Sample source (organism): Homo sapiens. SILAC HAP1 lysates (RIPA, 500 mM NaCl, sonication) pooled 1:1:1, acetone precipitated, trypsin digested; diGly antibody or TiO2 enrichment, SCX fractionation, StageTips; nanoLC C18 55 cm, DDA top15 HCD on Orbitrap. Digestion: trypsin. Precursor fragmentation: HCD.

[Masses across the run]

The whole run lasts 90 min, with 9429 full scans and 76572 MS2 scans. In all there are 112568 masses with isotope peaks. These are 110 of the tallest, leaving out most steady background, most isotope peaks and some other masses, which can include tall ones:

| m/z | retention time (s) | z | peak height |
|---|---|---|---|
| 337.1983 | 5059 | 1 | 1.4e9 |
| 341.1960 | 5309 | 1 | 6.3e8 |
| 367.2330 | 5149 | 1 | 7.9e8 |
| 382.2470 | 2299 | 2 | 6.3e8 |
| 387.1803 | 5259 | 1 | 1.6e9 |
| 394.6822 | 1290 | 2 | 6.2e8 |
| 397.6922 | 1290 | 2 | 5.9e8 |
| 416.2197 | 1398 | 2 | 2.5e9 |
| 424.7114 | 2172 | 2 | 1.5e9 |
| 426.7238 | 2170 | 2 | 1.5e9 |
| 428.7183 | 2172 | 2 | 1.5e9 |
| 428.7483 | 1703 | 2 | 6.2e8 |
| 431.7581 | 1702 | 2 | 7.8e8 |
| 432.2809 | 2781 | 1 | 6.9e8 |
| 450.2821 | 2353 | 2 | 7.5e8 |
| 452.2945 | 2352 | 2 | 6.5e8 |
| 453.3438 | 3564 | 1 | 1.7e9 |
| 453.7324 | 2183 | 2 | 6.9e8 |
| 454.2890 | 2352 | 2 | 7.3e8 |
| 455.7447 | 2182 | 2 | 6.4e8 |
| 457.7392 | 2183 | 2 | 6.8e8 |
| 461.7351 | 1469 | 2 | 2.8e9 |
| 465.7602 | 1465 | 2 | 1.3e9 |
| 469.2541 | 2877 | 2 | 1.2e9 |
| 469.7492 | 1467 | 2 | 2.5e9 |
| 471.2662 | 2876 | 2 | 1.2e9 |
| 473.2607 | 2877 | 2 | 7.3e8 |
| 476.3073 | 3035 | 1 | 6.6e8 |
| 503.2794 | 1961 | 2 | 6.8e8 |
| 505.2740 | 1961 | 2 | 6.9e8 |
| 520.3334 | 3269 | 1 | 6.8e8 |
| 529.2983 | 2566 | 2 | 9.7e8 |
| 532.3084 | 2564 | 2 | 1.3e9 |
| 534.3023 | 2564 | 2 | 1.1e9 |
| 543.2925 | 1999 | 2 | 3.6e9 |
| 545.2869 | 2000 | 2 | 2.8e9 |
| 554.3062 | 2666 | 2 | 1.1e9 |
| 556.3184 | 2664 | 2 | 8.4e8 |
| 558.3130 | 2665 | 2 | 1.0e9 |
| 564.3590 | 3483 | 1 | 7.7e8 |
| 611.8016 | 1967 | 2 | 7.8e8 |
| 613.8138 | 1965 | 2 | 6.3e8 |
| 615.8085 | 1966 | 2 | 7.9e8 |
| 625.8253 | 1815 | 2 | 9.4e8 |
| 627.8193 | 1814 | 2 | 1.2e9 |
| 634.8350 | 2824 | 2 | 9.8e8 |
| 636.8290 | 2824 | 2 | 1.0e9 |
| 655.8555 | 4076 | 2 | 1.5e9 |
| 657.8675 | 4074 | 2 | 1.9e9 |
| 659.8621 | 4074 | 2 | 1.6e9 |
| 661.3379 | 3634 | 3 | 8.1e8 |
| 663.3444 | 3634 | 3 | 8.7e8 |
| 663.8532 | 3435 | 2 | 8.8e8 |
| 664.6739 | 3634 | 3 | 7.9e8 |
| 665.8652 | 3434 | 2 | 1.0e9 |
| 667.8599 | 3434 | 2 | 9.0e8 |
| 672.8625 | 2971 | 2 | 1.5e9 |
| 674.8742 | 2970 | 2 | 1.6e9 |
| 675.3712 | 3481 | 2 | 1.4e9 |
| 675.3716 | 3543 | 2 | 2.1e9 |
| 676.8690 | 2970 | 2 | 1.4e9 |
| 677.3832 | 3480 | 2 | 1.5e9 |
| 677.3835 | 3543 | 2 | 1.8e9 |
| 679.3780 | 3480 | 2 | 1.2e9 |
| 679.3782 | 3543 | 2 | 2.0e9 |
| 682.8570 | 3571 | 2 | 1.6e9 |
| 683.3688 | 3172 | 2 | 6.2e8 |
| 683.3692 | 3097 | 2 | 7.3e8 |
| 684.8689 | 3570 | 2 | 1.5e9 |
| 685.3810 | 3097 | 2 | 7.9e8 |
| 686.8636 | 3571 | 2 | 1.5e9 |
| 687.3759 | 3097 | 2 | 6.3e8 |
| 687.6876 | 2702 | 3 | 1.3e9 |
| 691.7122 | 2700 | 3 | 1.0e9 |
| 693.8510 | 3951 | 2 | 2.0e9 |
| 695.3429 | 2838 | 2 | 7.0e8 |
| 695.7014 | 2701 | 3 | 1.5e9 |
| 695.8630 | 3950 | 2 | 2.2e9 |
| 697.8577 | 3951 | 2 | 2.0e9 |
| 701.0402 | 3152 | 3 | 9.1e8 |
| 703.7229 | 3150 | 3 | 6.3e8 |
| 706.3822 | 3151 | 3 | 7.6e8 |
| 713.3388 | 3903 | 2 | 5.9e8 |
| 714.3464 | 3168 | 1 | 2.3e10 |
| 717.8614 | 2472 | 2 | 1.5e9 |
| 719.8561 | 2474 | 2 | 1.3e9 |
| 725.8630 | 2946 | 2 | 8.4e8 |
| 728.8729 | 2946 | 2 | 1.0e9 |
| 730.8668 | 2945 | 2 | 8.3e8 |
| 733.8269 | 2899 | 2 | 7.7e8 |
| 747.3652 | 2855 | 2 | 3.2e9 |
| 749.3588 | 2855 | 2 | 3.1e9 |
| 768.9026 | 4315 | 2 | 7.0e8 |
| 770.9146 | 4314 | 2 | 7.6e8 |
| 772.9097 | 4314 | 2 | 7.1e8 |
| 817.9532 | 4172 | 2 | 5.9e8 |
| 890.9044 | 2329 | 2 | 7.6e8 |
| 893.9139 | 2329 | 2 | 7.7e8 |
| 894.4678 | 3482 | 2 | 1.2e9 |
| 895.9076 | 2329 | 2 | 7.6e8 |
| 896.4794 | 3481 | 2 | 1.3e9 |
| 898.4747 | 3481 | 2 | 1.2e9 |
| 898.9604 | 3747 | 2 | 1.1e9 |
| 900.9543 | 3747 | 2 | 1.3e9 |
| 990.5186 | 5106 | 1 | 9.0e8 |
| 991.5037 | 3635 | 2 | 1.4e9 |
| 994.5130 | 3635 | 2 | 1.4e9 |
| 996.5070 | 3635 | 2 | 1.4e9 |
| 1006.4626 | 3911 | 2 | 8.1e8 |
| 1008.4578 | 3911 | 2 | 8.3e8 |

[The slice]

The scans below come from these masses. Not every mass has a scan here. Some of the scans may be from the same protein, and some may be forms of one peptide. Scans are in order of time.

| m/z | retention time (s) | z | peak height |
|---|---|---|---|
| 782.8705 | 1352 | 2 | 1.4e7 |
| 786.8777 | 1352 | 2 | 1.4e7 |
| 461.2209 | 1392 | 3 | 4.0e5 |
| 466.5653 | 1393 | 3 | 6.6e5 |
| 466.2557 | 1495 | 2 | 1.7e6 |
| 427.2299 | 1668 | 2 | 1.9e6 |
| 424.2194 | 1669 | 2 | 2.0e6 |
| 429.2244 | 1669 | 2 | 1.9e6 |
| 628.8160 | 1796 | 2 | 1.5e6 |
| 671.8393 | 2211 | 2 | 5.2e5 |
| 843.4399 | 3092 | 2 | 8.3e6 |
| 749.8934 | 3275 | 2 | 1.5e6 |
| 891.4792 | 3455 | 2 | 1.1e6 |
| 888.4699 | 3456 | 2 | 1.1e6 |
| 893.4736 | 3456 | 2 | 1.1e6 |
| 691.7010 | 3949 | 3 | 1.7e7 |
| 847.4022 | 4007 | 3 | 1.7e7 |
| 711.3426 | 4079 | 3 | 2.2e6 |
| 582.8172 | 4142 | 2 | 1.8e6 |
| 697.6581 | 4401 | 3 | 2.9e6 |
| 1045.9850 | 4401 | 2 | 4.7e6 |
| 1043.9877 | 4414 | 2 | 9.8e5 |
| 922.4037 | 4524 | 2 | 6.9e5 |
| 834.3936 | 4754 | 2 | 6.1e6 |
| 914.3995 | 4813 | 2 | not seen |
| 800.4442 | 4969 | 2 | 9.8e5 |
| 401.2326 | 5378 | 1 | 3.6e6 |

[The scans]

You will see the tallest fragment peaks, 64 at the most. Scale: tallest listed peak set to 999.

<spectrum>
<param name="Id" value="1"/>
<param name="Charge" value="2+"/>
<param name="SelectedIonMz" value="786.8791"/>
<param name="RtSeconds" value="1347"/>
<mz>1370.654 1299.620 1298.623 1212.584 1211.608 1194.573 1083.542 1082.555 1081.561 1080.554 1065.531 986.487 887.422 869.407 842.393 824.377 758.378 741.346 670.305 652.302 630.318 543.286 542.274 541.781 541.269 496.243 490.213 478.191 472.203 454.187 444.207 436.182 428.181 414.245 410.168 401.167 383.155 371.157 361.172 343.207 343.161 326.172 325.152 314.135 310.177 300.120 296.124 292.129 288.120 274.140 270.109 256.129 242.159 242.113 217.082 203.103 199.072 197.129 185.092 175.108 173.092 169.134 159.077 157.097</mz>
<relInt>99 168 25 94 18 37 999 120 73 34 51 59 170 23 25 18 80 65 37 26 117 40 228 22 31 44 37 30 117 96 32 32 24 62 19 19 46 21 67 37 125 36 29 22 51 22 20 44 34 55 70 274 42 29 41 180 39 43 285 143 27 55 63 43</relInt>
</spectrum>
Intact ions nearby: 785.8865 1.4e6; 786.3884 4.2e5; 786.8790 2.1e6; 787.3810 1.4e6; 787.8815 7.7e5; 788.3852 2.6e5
Peak labels: y2 +SK[Label:13C(6)15N(2)] at 242.159; y3 +T at 343.207; y4 +A at 414.245; y5 +E at 543.286; y6 +S at 630.318; y7 +Q at 758.378; y8 +E at 887.422; y9 +V at 986.487; y10 +P at 1083.542; y10(2+) at 542.274; y11 +E at 1212.584; y12 +S at 1299.620; y13 +A at 1370.654; b2 +TT at 203.103; b3 +A at 274.140; b4 +S at 361.172; b5 +E at 490.213; y7-NH3 at 741.346; y8-H2O at 869.407; y10-H2O at 1065.531; y11-H2O at 1194.573; b2-H2O at 185.092; b3-H2O at 256.129; b4-H2O at 343.161; b5-H2O at 472.203; a2 at 175.108; internal AS at 159.077; internal PV-CO at 169.134; internal TA at 173.092; internal PV at 197.129; internal SE-H2O at 199.072; internal SE at 217.082; internal ASE-H2O at 270.109; internal ASE at 288.120; internal SEP-H2O at 296.124; internal SEP at 314.135; internal EPV at 326.172; internal VEQS at 444.207; internal PVEQSE at 670.305
First choice: TTASEPVEQSEATSK[Label:13C(6)15N(2)]
Conf.: 99%
Source protein: Pre-mRNA-splicing regulator WTAP (WTAP, Q15007)

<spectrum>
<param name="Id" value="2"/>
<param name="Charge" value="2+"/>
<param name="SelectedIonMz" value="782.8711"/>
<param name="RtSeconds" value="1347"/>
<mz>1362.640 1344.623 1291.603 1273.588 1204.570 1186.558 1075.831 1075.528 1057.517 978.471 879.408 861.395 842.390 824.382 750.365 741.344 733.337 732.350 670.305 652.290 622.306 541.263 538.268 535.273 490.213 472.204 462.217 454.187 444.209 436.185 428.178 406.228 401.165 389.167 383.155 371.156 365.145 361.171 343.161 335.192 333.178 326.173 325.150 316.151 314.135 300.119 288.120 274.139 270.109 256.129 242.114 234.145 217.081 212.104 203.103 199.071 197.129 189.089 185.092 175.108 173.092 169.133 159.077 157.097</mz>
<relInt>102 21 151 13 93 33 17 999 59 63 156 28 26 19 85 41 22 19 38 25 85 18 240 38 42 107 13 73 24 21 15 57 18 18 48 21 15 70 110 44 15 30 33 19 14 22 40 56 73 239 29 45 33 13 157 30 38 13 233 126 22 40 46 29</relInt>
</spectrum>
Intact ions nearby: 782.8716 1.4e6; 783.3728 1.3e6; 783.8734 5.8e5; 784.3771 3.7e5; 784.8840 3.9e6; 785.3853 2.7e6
Against scan 1, this peptide measures about 8.02 Da lighter. Recurring here: that scan's b2, b3, b4 and b5. Shifted by that mass: that scan's y2 to 234.145, y3 to 335.192, y4 to 406.228, y5 to 535.273, y6 to 622.306.
Peak labels: y2 +SK at 234.145; y3 +T at 335.192; y4 +A at 406.228; y5 +E at 535.273; y6 +S at 622.306; y7 +Q at 750.365; y8 +E at 879.408; y9 +V at 978.471; y10 +P at 1075.528; y10(2+) at 538.268; y11 +E at 1204.570; y12 +S at 1291.603; y13 +A at 1362.640; y14(2+) +T at 732.350; b2 +TT at 203.103; b3 +A at 274.139; b4 +S at 361.171; b5 +E at 490.213; y7-NH3 at 733.337; y8-H2O at 861.395; y10-H2O at 1057.517; y11-H2O at 1186.558; y12-H2O at 1273.588; y13-H2O at 1344.623; b2-H2O at 185.092; b3-H2O at 256.129; b4-H2O at 343.161; b5-H2O at 472.204; a2 at 175.108; a4 at 333.178; a5 at 462.217; internal AS at 159.077; internal PV-CO at 169.133; internal TA at 173.092; internal TS at 189.089; internal PV at 197.129; internal SE-H2O at 199.071; internal SE at 217.081; internal ASE-H2O at 270.109; internal ASE at 288.120; internal SEP at 314.135; internal EPV at 326.173; internal TASE at 389.167; internal VEQS at 444.209; internal PVEQS at 541.263; internal PVEQSE at 670.305
First choice: TTASEPVEQSEATSK
Conf.: 99%
Source protein: Pre-mRNA-splicing regulator WTAP (WTAP, Q15007)

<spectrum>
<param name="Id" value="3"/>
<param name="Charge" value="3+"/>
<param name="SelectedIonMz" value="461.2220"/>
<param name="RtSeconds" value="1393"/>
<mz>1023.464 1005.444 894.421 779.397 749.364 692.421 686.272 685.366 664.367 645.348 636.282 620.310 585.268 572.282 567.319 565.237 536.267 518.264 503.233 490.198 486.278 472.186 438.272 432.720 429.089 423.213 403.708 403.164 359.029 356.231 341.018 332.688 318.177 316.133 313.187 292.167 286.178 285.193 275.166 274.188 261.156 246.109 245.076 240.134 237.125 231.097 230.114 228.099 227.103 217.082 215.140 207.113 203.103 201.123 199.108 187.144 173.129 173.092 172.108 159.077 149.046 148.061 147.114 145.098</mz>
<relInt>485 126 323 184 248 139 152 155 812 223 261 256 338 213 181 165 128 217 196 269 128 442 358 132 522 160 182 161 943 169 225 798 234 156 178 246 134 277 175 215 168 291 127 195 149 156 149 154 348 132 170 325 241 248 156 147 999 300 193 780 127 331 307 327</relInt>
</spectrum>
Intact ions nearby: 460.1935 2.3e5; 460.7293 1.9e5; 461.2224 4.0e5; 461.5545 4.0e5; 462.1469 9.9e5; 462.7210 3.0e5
Peak labels: y1 +K at 147.114; y3 +YK at 438.272; y4 +E at 567.319; y5 +P at 664.367; y5(2+) at 332.688; y6 +D at 779.397; y7 +D at 894.421; y8 +E at 1023.464; b2 +TG at 159.077; b3 +S at 246.109; y8-H2O(2+) at 503.233; b3-H2O at 228.099; internal PEYK at 518.264
First choice: TGSIEDDPEYKK
Conf.: 99%
Source protein: Regulator of nonsense transcripts 3A (UPF3A, Q9H1J1)

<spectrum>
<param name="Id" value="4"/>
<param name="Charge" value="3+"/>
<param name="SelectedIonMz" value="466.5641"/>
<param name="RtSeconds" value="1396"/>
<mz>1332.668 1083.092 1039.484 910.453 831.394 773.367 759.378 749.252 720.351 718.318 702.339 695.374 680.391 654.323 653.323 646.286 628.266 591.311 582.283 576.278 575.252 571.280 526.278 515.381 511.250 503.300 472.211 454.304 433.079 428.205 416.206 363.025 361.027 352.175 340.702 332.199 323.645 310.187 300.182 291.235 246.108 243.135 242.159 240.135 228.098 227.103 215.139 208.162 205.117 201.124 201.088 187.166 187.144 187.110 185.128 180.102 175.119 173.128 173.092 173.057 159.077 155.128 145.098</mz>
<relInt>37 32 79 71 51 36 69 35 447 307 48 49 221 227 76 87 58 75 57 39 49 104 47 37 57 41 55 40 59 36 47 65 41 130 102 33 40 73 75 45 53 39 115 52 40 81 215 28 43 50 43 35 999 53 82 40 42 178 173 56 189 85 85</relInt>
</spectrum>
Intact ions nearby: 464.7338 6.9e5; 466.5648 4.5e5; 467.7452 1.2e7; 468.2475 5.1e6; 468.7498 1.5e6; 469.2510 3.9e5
Compared with scan 3, this peptide measures about 16.03 Da heavier. Recurring here: that scan's b2 and b3. Shifted by that mass, divided by the ion's charge: scan 3's y3 to 454.304, y5 to 680.391, y5(2+) to 340.702, y7 to 910.453, y8 to 1039.484.
Peak labels: y1 +K[Label:13C(6)15N(2)] at 155.128; y2 +K[Label:13C(6)15N(2)] at 291.235; y3 +Y at 454.304; y5 +PE at 680.391; y5(2+) at 340.702; y7 +DD at 910.453; y8 +E at 1039.484; b2 +TG at 159.077; b3 +S at 246.108; y8-H2O(2+) at 511.250; b3-H2O at 228.098
First choice: TGSIEDDPEYK[Label:13C(6)15N(2)]K[Label:13C(6)15N(2)]
Conf.: 99%
Source protein: Regulator of nonsense transcripts 3A (UPF3A, Q9H1J1)

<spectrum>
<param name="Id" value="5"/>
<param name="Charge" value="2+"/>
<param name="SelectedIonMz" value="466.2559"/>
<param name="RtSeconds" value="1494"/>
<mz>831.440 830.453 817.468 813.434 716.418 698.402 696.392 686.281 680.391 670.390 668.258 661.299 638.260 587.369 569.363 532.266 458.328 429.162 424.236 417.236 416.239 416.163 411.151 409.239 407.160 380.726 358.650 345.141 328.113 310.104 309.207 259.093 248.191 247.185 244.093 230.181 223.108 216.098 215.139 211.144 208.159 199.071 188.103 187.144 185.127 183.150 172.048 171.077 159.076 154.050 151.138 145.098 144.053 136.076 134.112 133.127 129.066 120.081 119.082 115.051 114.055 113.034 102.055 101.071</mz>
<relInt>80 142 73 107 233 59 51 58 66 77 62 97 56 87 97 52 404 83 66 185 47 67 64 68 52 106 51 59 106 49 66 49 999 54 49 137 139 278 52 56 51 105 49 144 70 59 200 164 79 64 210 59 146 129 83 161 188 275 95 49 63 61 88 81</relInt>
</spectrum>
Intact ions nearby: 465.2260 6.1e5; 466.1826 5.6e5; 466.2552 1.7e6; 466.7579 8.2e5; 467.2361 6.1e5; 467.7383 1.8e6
Peak labels: y1 +K[Label:2H(4)] at 151.138; y2 +P at 248.191; y4 +PL at 458.328; y5 +E at 587.369; y6 +E at 716.418; y7 +N at 830.453; b2 +TN at 216.098; b3 +E at 345.141; y1-H2O at 133.127; y1-NH3 at 134.112; y2-H2O at 230.181; y5-H2O at 569.363; y6-H2O at 698.402; y7-NH3 at 813.434; b2-NH3 at 199.071; b3-NH3 at 328.113; a2 at 188.103; internal PL-CO at 183.150; internal PL at 211.144; internal NE at 244.093; internal EE at 259.093; imm. E at 102.055
First choice: TNEEPLPK[Label:2H(4)]
Conf.: 99%
Source protein: Pre-mRNA-splicing regulator WTAP (WTAP, Q15007)

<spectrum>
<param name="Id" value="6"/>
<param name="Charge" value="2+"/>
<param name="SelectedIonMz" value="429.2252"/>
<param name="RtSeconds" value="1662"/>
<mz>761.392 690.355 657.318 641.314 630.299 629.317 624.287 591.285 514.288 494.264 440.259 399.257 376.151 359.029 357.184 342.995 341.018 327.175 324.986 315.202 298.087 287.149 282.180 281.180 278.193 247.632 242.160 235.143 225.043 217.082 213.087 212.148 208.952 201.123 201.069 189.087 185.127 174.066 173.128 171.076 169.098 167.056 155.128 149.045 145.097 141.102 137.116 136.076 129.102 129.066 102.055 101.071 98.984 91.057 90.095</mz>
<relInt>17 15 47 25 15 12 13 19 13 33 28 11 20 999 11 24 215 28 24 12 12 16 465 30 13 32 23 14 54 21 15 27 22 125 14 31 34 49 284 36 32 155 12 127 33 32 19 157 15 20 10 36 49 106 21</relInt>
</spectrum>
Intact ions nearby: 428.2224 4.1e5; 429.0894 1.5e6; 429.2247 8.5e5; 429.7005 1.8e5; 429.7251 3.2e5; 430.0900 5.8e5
Peak labels: y1 +R[Label:13C(6)15N(4)] at 185.127; y2 +P at 282.180; y4 +PD at 494.264; y4(2+) at 247.632; y5 +Y at 657.318; b2 +TV at 201.123; a2 at 173.128; internal YPD at 376.151; imm. Y at 136.076
First choice: TVYPDPR[Label:13C(6)15N(4)]
Conf.: 80%
Other contenders: TVYFAEK - 15%
Source protein: Alpha-ketoglutarate-dependent dioxygenase alkB homolog 3 (ALKBH3, Q96Q83), if the peptide is right

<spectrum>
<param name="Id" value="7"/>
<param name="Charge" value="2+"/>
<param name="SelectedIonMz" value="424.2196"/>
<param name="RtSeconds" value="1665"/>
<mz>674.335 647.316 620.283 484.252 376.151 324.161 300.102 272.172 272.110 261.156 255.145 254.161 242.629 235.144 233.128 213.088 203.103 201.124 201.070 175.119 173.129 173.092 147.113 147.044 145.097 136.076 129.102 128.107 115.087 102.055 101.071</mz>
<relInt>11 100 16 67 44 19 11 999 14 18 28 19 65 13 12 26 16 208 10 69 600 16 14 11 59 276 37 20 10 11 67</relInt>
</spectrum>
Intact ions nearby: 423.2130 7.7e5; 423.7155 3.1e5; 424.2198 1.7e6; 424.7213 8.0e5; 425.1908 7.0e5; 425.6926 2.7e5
Peak labels: y1 +R at 175.119; y2 +P at 272.172; y4 +PD at 484.252; y4(2+) at 242.629; y5 +Y at 647.316; y5(2+) at 324.161; b2 +TV at 201.124; y2-H2O at 254.161; y2-NH3 at 255.145; a2 at 173.129; internal PD at 213.088; internal YPD at 376.151; imm. Y at 136.076
First choice: TVYPDPR
Conf.: 90%
Source protein: Alpha-ketoglutarate-dependent dioxygenase alkB homolog 3 (ALKBH3, Q96Q83)

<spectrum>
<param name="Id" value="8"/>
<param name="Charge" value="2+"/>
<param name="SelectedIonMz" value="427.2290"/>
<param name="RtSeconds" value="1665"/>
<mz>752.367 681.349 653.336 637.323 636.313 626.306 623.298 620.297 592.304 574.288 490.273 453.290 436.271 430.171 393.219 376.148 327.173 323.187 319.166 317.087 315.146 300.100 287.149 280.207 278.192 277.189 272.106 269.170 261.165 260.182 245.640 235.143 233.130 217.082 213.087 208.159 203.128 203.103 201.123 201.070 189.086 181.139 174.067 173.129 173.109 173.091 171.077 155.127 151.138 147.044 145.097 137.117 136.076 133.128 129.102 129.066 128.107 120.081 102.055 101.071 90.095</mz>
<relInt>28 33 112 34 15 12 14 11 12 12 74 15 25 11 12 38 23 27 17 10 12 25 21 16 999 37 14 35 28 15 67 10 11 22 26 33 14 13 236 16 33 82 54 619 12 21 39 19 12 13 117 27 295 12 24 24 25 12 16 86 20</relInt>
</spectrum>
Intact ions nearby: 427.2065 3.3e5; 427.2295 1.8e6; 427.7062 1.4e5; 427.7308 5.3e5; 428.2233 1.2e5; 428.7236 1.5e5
Against scan 7, the neutral mass is about 6.02 Da heavier. Recurring here: that scan's b2. Moved by the same mass, divided by the ion's charge: scan 7's y1 to 181.139, y2 to 278.192, y4 to 490.273, y4(2+) to 245.640, y5 to 653.336.
Peak labels: y1 +R[Label:13C(6)] at 181.139; y2 +P at 278.192; y3 +D at 393.219; y4 +P at 490.273; y4(2+) at 245.640; y5 +Y at 653.336; y5(2+) at 327.173; b2 +TV at 201.123; y2-H2O at 260.182; y2-NH3 at 261.165; y5-NH3 at 636.313; a2 at 173.129; internal PD at 213.087; internal YPD at 376.148; imm. Y at 136.076
First choice: TVYPDPR[Label:13C(6)]
Conf.: 99%
Source protein: Alpha-ketoglutarate-dependent dioxygenase alkB homolog 3 (ALKBH3, Q96Q83)

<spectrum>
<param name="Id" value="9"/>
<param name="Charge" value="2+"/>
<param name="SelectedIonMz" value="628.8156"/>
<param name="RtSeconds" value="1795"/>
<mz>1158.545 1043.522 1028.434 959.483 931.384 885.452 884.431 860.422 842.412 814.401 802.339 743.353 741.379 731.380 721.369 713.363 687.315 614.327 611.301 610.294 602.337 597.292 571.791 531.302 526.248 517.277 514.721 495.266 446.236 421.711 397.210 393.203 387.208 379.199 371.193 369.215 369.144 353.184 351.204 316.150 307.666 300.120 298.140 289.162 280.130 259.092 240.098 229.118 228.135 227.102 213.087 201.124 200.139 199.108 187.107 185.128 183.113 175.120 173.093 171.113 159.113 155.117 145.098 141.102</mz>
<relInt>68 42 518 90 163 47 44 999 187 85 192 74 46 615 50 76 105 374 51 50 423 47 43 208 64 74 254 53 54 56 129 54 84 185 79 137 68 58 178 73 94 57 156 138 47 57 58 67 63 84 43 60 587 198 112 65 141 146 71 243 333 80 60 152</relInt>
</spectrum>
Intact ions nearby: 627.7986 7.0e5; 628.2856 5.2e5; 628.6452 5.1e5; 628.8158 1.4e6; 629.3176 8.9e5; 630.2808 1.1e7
Peak labels: y1 +R at 175.120; y2 +N at 289.162; y3 +K[GG] at 531.302; y4 +A at 602.337; y5 +E at 731.380; y6 +E at 860.422; y7 +V at 959.483; b3 +[Gln->pyro-Glu]-QVS at 298.140; b4 +V at 397.210; b5 +E at 526.248; y5-H2O at 713.363; y6-H2O at 842.412; y6-H2O(2+) at 421.711; b3-H2O at 280.130; b4-H2O at 379.199; a2 at 183.113; a4 at 369.215; internal SVE at 316.150
First choice: [Gln->pyro-Glu]-QVSVEEAK[GG]NR
Conf.: 99%
Source protein: Ras-related protein Ral-A (RALA, P11233)
Apparently also in the isolation window: TPPDSVKDASAAEPAAAER, 3+, precursor 628.31. Ions: b2 at 199.108; y4 at 446.236; y5 at 517.277; b6 at 597.292; y6 at 614.327; y8 at 814.401; y12 at 1158.545

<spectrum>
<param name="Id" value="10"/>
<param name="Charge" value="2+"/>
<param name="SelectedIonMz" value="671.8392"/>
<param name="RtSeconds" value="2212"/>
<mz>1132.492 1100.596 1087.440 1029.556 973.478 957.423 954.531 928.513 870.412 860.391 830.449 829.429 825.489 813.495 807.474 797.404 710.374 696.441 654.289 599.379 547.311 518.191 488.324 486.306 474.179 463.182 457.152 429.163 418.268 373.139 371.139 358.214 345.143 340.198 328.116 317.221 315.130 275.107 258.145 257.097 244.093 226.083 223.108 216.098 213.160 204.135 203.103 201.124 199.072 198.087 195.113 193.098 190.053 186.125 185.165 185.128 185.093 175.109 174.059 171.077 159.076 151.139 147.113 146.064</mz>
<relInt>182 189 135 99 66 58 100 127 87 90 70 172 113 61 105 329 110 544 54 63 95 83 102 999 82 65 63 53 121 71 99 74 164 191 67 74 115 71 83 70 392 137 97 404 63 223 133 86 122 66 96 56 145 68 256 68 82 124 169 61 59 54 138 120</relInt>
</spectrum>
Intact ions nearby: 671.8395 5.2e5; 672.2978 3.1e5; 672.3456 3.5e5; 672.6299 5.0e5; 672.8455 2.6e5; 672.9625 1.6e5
Peak labels: y1 +K at 147.113; y3 +PK[GG] at 486.306; y5 +PL at 696.441; y6 +E at 825.489; y7 +E at 954.531; b1 +[Acetyl]-M at 174.059; b2 +T at 275.107; b4 +NE at 518.191; y6-H2O at 807.474; b2-H2O at 257.097; b3-H2O at 371.139; a1 at 146.064; internal TNE at 345.143; internal NEE at 373.139
First choice: [Acetyl]-MTNEEPLPK[GG]K
Conf.: 99%
Source protein: Pre-mRNA-splicing regulator WTAP (WTAP, Q15007)

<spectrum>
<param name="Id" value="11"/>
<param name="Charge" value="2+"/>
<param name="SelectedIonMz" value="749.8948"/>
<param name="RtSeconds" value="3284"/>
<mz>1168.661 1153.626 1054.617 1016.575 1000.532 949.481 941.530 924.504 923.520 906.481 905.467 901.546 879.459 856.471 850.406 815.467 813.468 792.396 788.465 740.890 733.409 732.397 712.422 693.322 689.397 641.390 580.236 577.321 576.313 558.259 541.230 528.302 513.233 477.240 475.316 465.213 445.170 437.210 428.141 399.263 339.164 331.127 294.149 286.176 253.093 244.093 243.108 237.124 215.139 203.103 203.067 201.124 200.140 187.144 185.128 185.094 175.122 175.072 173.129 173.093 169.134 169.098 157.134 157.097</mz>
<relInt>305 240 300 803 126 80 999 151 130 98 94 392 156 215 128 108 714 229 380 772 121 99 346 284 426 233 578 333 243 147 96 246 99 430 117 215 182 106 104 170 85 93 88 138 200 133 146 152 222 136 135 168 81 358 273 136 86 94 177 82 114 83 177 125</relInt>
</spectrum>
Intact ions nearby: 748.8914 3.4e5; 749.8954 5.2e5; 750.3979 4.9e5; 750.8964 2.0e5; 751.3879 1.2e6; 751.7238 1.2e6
Peak labels: y1 +R[Label:13C(6)15N(4)] at 185.128; y2 +T at 286.176; y3 +L at 399.263; y4 +E at 528.302; y5 +L at 641.390; y6 +A at 712.422; y7 +T at 813.468; y8 +Q at 941.530; y9 +L at 1054.617; y10 +N at 1168.661; b2 +SD at 203.067; b3 +Q at 331.127; b4 +N at 445.170; b5 +L at 558.259; y8-H2O at 923.520; y8-NH3 at 924.504; y10-NH3(2+) at 576.313; b4-NH3 at 428.141; b5-NH3 at 541.230; a2 at 175.072; parent-H2O(2+) at 740.890; internal TA at 173.093; internal LT-CO at 187.144; internal LT at 215.139; internal QN at 243.108; internal DQ at 244.093
First choice: SDQNLQTALELTR[Label:13C(6)15N(4)]
Conf.: 99%
Source protein: Importin-7 (IPO7, O95373)

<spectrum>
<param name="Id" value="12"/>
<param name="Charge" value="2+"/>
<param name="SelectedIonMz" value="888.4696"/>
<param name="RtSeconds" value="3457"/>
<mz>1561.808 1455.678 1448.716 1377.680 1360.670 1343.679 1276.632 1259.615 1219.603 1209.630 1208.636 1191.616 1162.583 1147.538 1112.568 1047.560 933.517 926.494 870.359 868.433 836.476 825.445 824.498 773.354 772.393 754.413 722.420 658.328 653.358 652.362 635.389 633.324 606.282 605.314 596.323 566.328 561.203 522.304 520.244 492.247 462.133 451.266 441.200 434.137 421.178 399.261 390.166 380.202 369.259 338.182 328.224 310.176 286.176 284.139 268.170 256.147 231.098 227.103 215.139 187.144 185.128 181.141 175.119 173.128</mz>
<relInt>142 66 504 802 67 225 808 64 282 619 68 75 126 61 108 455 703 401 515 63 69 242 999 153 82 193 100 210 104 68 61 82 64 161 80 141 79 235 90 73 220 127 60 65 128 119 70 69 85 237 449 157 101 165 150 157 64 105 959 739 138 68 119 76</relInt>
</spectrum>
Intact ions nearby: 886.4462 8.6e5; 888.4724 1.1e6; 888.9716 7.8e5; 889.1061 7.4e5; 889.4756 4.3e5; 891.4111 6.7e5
Peak labels: y1 +R at 175.119; y2 +Y at 338.182; y3 +I at 451.266; y4 +A at 522.304; y5 +L at 635.389; y6 +S at 722.420; y8 +PN at 933.517; y9 +N at 1047.560; y10 +D at 1162.583; y11 +G at 1219.603; y12 +G at 1276.632; y13 +T at 1377.680; y14 +A at 1448.716; y15 +L at 1561.808; b2 +TL at 215.139; b3 +L at 328.224; b4 +A at 399.261; y12-NH3 at 1259.615; y15-H2O(2+) at 772.393; a2 at 187.144; internal LA at 185.128; internal LAT at 286.176
First choice: TLLATGGDNPNSLAIYR
Conf.: 99%
Source protein: DDB1- and CUL4-associated factor 12 (DCAF12, Q5T6F0)

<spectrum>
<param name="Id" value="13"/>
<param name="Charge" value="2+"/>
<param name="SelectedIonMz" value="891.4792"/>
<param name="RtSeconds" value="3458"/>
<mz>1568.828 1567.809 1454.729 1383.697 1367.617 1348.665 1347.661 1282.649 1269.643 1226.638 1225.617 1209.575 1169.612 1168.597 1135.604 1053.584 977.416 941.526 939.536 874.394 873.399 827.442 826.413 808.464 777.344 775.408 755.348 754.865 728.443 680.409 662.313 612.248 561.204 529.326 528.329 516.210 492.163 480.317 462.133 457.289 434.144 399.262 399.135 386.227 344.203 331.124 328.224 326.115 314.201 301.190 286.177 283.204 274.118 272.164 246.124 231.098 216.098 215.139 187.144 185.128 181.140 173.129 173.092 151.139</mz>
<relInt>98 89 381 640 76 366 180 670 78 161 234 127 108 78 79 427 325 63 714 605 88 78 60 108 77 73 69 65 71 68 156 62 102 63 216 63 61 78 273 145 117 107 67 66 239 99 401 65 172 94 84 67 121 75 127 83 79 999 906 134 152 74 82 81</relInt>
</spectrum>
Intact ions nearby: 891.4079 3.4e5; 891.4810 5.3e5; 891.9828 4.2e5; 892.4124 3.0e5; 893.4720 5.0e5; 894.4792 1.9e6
Compared with scan 12, this peptide measures about 6.02 Da heavier. The peaks in common include scan 12's b2, b3 and b4. Shifted by that mass: scan 12's y1 to 181.140, y2 to 344.203, y3 to 457.289, y4 to 528.329, y6 to 728.443.
Peak labels: y1 +R[Label:13C(6)] at 181.140; y2 +Y at 344.203; y3 +I at 457.289; y4 +A at 528.329; y6 +SL at 728.443; y8 +PN at 939.536; y9 +N at 1053.584; y10 +D at 1168.597; y11 +G at 1225.617; y12 +G at 1282.649; y13 +T at 1383.697; y14 +A at 1454.729; y15 +L at 1567.809; b2 +TL at 215.139; b3 +L at 328.224; b4 +A at 399.262; y15-H2O(2+) at 775.408; a2 at 187.144; internal AT at 173.092; internal LA at 185.128; internal TGG at 216.098; internal LAT at 286.177; internal TGGD at 331.124
First choice: TLLATGGDNPNSLAIYR[Label:13C(6)]
Conf.: 99%
Source protein: DDB1- and CUL4-associated factor 12 (DCAF12, Q5T6F0)

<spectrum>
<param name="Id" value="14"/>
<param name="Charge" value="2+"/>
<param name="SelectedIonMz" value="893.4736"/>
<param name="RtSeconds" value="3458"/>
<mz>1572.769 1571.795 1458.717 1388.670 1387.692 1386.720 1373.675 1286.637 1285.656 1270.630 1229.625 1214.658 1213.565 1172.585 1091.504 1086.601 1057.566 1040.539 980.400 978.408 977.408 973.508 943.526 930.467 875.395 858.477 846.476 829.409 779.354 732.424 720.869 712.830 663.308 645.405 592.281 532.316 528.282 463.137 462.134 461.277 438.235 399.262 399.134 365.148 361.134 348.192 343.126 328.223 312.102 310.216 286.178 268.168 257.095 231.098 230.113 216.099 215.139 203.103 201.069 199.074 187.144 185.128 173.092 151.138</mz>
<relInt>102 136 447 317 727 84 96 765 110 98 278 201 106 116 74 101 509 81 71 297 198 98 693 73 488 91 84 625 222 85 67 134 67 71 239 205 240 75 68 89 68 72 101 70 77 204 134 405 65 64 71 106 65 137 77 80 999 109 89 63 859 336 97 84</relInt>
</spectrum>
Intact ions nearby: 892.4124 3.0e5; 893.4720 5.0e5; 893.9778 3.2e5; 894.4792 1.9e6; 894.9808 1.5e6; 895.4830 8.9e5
Relative to scan 12, this peptide measures about 10.01 Da heavier. The peaks in common include that scan's b2, b3 and b4. Shifted by that mass: that scan's y1 to 185.128, y2 to 348.192, y3 to 461.277, y4 to 532.316, y5 to 645.405.
Peak labels: y1 +R[Label:13C(6)15N(4)] at 185.128; y2 +Y at 348.192; y3 +I at 461.277; y4 +A at 532.316; y5 +L at 645.405; y6 +S at 732.424; y7 +N at 846.476; y8 +P at 943.526; y9 +N at 1057.566; y10 +D at 1172.585; y11 +G at 1229.625; y12 +G at 1286.637; y13 +T at 1387.692; y14 +A at 1458.717; y15 +L at 1571.795; b2 +TL at 215.139; b3 +L at 328.223; b4 +A at 399.262; y9-NH3 at 1040.539; y14-H2O(2+) at 720.869; b3-H2O at 310.216; a2 at 187.144; internal AT at 173.092; internal TGG at 216.099; internal ATG at 230.113; internal LAT-H2O at 268.168; internal LAT at 286.178
First choice: TLLATGGDNPNSLAIYR[Label:13C(6)15N(4)]
Conf.: 99%
Source protein: DDB1- and CUL4-associated factor 12 (DCAF12, Q5T6F0)

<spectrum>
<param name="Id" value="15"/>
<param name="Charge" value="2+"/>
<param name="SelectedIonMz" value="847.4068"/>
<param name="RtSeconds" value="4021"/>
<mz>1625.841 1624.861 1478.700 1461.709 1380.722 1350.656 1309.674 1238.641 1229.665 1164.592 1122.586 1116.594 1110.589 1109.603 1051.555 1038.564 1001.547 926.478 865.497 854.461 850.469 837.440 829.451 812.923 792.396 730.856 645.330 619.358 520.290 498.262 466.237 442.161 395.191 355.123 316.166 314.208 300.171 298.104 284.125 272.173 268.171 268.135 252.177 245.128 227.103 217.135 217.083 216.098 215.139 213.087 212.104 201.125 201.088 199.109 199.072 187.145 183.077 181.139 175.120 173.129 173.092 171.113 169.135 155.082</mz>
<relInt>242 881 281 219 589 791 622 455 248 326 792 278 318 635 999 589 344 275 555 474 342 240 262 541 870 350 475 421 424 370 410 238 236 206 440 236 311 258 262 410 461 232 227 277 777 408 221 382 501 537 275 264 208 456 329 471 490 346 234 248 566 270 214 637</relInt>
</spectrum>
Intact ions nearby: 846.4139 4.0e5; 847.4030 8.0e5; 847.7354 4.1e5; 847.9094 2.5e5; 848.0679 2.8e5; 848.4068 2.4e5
Peak labels: y1 +R at 175.120; y2 +P at 272.173; y4 +TF at 520.290; y5 +V at 619.358; y7 +FV at 865.497; y9 +GE at 1051.555; y10 +A at 1122.586; y11 +C[+125.0477] at 1350.656; y12 +Q at 1478.700; b2 +TN at 216.098; y12-NH3 at 1461.709; y12-H2O(2+) at 730.856; b2-NH3 at 199.072; a3 at 316.166
First choice: TNQC[+125.0477]AGEFVVTFPR
Conf.: 90%
Source protein: Lysine-specific demethylase 5A (KDM5A, P29375)

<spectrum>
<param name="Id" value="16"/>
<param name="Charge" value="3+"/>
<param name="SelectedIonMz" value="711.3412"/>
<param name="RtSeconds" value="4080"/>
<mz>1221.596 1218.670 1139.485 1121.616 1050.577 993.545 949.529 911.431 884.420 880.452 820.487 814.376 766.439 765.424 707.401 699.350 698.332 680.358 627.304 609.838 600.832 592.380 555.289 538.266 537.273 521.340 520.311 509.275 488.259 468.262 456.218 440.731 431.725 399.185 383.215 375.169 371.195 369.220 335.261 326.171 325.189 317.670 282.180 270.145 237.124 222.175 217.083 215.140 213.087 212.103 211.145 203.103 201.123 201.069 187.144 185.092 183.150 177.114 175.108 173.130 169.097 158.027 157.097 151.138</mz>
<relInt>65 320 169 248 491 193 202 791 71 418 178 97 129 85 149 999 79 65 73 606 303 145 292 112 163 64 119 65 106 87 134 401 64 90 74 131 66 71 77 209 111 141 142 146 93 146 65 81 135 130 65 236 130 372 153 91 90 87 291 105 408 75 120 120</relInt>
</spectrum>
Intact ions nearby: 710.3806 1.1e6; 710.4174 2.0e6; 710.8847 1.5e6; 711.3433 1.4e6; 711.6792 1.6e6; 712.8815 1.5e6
Peak labels: y2 +PS at 203.103; y8 at 880.452; y8(2+) at 440.731; y9 +I at 993.545; y10 +G at 1050.577; b11 at 1139.485; y2-H2O at 185.092; y8-H2O(2+) at 431.725; y9-H2O(2+) at 488.259
First choice: EPGGVTQQGC[+125.0477]GIHAIELNPS
Conf.: 60%
Source protein: DDB1- and CUL4-associated factor 12 (DCAF12, Q5T6F0), if the peptide is right

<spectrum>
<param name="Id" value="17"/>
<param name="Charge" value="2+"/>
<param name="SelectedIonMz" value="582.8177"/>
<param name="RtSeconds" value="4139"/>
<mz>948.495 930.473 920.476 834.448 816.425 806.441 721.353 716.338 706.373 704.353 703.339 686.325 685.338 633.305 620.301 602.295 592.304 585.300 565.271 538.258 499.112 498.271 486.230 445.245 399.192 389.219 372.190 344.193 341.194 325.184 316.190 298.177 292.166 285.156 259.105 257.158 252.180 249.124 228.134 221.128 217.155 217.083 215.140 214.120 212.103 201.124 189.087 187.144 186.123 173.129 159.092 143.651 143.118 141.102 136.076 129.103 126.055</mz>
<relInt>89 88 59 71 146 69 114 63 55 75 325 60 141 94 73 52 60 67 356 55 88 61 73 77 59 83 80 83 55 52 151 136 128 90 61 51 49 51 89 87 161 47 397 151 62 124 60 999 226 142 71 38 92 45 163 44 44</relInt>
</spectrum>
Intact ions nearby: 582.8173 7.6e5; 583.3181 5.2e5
Peak labels: y2 +VV at 217.155; b2 +TL at 215.140; b3 +T at 316.190; b8 at 721.353; b9 +I at 834.448; b10 +N at 948.495; y8-NH3 at 685.338; b3-H2O at 298.177; b4-H2O at 445.245; b8-H2O at 703.339; b9-H2O at 816.425; b10-H2O at 930.473; a2 at 187.144; a9 at 806.441; internal NV-CO at 186.123; internal NV at 214.120; internal TF-CO at 221.128; internal IN at 228.134; internal TF at 249.124; internal SGGG at 259.105; internal GIN at 285.156
First choice: TLTFSGGGINVV
Conf.: 75%
Source protein: Transmembrane protein 64 (TMEM64, Q6YI46), if the peptide is right

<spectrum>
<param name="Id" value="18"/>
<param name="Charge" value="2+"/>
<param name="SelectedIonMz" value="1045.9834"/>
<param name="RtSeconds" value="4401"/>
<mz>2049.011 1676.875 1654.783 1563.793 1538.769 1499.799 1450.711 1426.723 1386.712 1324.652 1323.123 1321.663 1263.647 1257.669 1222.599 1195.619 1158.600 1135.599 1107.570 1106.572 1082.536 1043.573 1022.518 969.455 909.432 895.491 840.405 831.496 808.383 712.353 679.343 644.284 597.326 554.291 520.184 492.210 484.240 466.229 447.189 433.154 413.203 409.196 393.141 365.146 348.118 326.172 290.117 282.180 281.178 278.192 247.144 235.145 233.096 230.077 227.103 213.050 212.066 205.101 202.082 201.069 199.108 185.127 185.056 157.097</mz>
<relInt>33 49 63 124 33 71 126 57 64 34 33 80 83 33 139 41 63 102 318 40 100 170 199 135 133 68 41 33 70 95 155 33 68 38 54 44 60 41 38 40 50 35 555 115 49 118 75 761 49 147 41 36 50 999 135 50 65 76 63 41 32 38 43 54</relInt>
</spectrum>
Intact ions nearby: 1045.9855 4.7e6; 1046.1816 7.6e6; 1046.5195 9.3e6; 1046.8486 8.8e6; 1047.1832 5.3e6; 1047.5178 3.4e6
Peak labels: y1 +R[+10.0083] at 185.127; y2 +P at 282.180; y6 at 679.343; y7 +E at 808.383; y8 +T at 909.432; y9 +L at 1022.518; y10 +I at 1135.599; y11 +Q at 1263.647; y12 +Y at 1426.723; y13 +C[+125.0477] at 1654.783; b2 +TM at 233.096; b3 +G at 290.117; a2 at 205.101; internal GFC[+125.0477] at 433.154; internal C[+125.0477]YQ at 520.184
First choice: TMGFC[+125.0477]YQILTEPNADPR[+10.0083]
Conf.: 90%
Source protein: Importin-7 (IPO7, O95373)

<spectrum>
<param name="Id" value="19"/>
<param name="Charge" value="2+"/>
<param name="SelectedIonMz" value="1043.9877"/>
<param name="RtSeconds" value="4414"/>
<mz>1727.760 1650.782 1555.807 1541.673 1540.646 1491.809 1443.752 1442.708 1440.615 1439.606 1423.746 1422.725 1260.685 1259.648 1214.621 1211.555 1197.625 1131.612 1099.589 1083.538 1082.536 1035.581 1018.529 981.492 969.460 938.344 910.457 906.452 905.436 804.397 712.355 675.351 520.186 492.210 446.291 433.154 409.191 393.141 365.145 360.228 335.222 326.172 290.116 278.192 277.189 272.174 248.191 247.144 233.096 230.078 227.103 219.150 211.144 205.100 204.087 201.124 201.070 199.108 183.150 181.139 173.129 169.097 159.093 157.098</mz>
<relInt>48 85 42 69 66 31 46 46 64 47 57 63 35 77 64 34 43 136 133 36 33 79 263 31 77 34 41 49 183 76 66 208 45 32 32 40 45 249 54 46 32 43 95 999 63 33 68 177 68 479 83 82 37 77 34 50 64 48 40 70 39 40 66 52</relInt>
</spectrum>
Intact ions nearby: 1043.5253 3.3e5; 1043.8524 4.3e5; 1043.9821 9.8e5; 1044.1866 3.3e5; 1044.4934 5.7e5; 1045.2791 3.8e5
Against scan 18, the neutral mass is about 3.99 Da lighter. The peaks in common include that scan's b2 and b3. Moved by the same mass: that scan's y1 to 181.139, y2 to 278.192, y6 to 675.351, y7 to 804.397, y8 to 905.436.
Peak labels: y1 +R[+6.0201] at 181.139; y2 +P at 278.192; y6 at 675.351; y7 +E at 804.397; y8 +T at 905.436; y9 +L at 1018.529; y10 +I at 1131.612; y11 +Q at 1259.648; y12 +Y at 1422.725; y13 +C[+125.0477] at 1650.782; b2 +TM at 233.096; b3 +G at 290.116; b7-H2O at 938.344; a2 at 205.100; internal EP-CO at 199.108; internal EP at 227.103; internal GFC[+125.0477] at 433.154; internal C[+125.0477]YQ at 520.186
First choice: TMGFC[+125.0477]YQILTEPNADPR[+6.0201]
Conf.: 90%
Source protein: Importin-7 (IPO7, O95373)

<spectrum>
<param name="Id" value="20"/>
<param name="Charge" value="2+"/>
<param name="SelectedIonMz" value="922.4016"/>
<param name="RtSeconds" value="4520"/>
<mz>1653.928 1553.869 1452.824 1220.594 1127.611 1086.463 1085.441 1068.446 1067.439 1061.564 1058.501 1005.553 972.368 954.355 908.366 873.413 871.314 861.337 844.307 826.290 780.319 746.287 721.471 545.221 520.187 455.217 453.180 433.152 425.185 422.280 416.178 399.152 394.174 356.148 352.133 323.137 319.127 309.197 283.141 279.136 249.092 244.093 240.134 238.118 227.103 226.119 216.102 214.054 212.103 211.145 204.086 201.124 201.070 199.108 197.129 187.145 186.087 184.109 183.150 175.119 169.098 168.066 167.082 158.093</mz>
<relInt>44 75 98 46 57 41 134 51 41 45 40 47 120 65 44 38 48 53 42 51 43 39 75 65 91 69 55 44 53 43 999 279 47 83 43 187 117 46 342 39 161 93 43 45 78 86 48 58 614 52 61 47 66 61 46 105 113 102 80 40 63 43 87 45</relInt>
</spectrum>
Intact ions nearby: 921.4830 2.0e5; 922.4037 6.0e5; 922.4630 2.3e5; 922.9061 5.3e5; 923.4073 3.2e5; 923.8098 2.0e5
Peak labels: y3 +NAD at 319.127; y4 +P at 416.178; y5 +E at 545.221; b2 +TM[+15.9949] at 249.092; b4 +GF at 453.180; b6 +C[+125.0477]Y at 844.307; b7 +Q at 972.368; b8 +I at 1085.441; y4-NH3 at 399.152; b6-H2O at 826.290; b7-CH4SO at 908.366; b7-H2O at 954.355; b8-H2O at 1067.439; a4 at 425.185; internal PNA at 283.141; internal M[+15.9949]GF at 352.133; internal C[+125.0477]YQ at 520.187; b8-H2O 13C at 1068.446
First choice: TM[+15.9949]GFC[+125.0477]YQILTEPNAD
Conf.: 90%
Source protein: Importin-7 (IPO7, O95373)

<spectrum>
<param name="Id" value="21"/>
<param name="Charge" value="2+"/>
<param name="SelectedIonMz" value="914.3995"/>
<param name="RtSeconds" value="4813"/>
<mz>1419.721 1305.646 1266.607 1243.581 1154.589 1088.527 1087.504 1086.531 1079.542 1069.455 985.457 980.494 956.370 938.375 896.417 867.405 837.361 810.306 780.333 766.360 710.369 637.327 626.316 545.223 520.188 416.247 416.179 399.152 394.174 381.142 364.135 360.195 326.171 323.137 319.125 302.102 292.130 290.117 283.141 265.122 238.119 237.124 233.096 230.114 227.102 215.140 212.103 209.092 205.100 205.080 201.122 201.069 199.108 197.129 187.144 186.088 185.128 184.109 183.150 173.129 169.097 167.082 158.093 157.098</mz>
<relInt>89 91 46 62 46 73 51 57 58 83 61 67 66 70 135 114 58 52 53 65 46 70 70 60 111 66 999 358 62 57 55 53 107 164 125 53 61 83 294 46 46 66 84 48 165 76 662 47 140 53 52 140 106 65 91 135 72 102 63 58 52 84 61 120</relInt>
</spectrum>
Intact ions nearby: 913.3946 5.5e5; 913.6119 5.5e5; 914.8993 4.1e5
Against scan 20, this peptide measures about 16.00 Da lighter. The peaks in common include scan 20's y3, y4 and y5. Shifted by that mass: scan 20's b7 to 956.370, b8 to 1069.455.
Peak labels: y2 +AD at 205.080; y3 +N at 319.125; y4 +P at 416.179; y5 +E at 545.223; b2 +TM at 233.096; b3 +G at 290.117; b7 at 956.370; b8 +I at 1069.455; y3-NH3 at 302.102; y4-NH3 at 399.152; b6-H2O at 810.306; a2 at 205.100; internal PNA at 283.141; internal C[+125.0477]YQ at 520.188
First choice: TMGFC[+125.0477]YQILTEPNAD
Conf.: 90%
Source protein: Importin-7 (IPO7, O95373)

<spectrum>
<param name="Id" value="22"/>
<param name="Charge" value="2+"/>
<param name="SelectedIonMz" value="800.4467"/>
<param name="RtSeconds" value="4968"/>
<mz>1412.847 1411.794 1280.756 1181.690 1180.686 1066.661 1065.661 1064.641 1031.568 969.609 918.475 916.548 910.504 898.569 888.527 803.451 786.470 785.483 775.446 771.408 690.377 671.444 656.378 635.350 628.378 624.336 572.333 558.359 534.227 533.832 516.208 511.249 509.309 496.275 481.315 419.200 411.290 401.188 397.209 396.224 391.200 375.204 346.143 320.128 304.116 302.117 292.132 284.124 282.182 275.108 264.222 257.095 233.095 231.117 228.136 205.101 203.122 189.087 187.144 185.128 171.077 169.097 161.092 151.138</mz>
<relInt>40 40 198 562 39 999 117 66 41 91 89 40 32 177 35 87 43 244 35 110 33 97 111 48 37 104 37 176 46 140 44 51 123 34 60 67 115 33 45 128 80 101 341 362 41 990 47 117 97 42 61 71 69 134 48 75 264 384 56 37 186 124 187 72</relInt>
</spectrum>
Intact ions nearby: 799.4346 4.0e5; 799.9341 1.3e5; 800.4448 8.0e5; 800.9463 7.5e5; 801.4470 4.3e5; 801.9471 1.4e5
Peak labels: y1 +K[Label:2H(4)] at 151.138; y2 +L at 264.222; y3 +F at 411.290; y4 +F at 558.359; y5 +L at 671.444; y6 +N at 785.483; y7 +I at 898.569; y8 +A at 969.609; y9 +P at 1066.661; y9(2+) at 533.832; y10 +D at 1181.690; y11 +V at 1280.756; y12 +M at 1411.794; b2 +ST at 189.087; b3 +M at 320.128; b4 +V at 419.200; b5 +D at 534.227; b2-H2O at 171.077; b3-H2O at 302.117; b4-H2O at 401.188; b5-H2O at 516.208; a2 at 161.092; a3 at 292.132; a4 at 391.200; internal PA at 169.097; internal AI at 185.128; internal MV-CO at 203.122; internal TM-CO at 205.101; internal IN at 228.136; internal MV at 231.117; internal TM at 233.095; internal PAI at 282.182; internal DPA at 284.124; internal MVD at 346.143; internal NLF at 375.204; internal PAIN at 396.224; internal DPAI at 397.209; internal PAINL at 509.309; internal PAINLF at 656.378
First choice: STMVDPAINLFFLK[Label:2H(4)]
Conf.: 99%
Source protein: Pre-mRNA-splicing regulator WTAP (WTAP, Q15007)

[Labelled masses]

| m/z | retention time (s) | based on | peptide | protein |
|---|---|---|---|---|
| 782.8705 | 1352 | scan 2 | TTASEPVEQSEATSK | WTAP |
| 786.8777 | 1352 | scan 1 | TTASEPVEQSEATSK[Label:13C(6)15N(2)] | WTAP |
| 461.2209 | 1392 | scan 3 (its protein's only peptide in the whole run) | TGSIEDDPEYKK | UPF3A (rests on one peptide) |
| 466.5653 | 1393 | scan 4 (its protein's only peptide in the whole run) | TGSIEDDPEYK[Label:13C(6)15N(2)]K[Label:13C(6)15N(2)] | UPF3A (rests on one peptide) |
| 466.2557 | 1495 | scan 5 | TNEEPLPK[Label:2H(4)] | WTAP |
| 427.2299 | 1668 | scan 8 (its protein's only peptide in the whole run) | TVYPDPR[Label:13C(6)] | ALKBH3 (rests on one peptide) |
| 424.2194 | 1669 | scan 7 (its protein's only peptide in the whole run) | TVYPDPR | ALKBH3 (rests on one peptide) |
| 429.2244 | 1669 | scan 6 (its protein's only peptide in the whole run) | TVYPDPR[Label:13C(6)15N(4)] (uncertain) | ALKBH3, if the peptide is right (rests on one peptide) |
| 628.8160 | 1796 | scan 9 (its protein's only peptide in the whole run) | [Gln->pyro-Glu]-QVSVEEAK[GG]NR | RALA (rests on one peptide) |
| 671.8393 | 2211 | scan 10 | [Acetyl]-MTNEEPLPK[GG]K | WTAP |
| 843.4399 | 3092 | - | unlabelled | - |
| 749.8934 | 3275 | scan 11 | SDQNLQTALELTR[Label:13C(6)15N(4)] | IPO7 |
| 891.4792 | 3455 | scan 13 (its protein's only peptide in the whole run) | TLLATGGDNPNSLAIYR[Label:13C(6)] | DCAF12 (rests on one peptide) |
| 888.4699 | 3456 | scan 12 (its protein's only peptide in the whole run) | TLLATGGDNPNSLAIYR | DCAF12 (rests on one peptide) |
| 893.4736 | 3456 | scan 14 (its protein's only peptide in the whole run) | TLLATGGDNPNSLAIYR[Label:13C(6)15N(4)] | DCAF12 (rests on one peptide) |
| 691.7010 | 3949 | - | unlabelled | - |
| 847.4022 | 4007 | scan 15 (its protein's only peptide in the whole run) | TNQC[+125.0477]AGEFVVTFPR | KDM5A (rests on one peptide) |
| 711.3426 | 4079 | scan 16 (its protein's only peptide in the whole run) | EPGGVTQQGC[+125.0477]GIHAIELNPS (uncertain) | DCAF12, if the peptide is right (rests on one peptide) |
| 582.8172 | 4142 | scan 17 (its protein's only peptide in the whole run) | TLTFSGGGINVV (uncertain) | TMEM64, if the peptide is right (rests on one peptide) |
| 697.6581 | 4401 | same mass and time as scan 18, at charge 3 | TMGFC[+125.0477]YQILTEPNADPR[+10.0083] | IPO7 |
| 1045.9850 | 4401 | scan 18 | TMGFC[+125.0477]YQILTEPNADPR[+10.0083] | IPO7 |
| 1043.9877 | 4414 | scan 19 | TMGFC[+125.0477]YQILTEPNADPR[+6.0201] | IPO7 |
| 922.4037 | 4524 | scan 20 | TM[+15.9949]GFC[+125.0477]YQILTEPNAD | IPO7 |
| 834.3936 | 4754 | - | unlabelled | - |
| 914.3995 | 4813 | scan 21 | TMGFC[+125.0477]YQILTEPNAD | IPO7 |
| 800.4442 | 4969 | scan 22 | STMVDPAINLFFLK[Label:2H(4)] | WTAP |
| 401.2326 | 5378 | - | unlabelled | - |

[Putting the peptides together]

- Scans 1, 2, 5, 10 and 22: 4 peptides of Pre-mRNA-splicing regulator WTAP (WTAP, Q15007). These scans cover residues 1-10, 110-123 and 254-268 of its 396 residues.
- Scans 11, 18, 19, 20 and 21: 3 peptides of Importin-7 (IPO7, O95373). These scans cover residues 411-427 and 490-502 of its 1038 residues.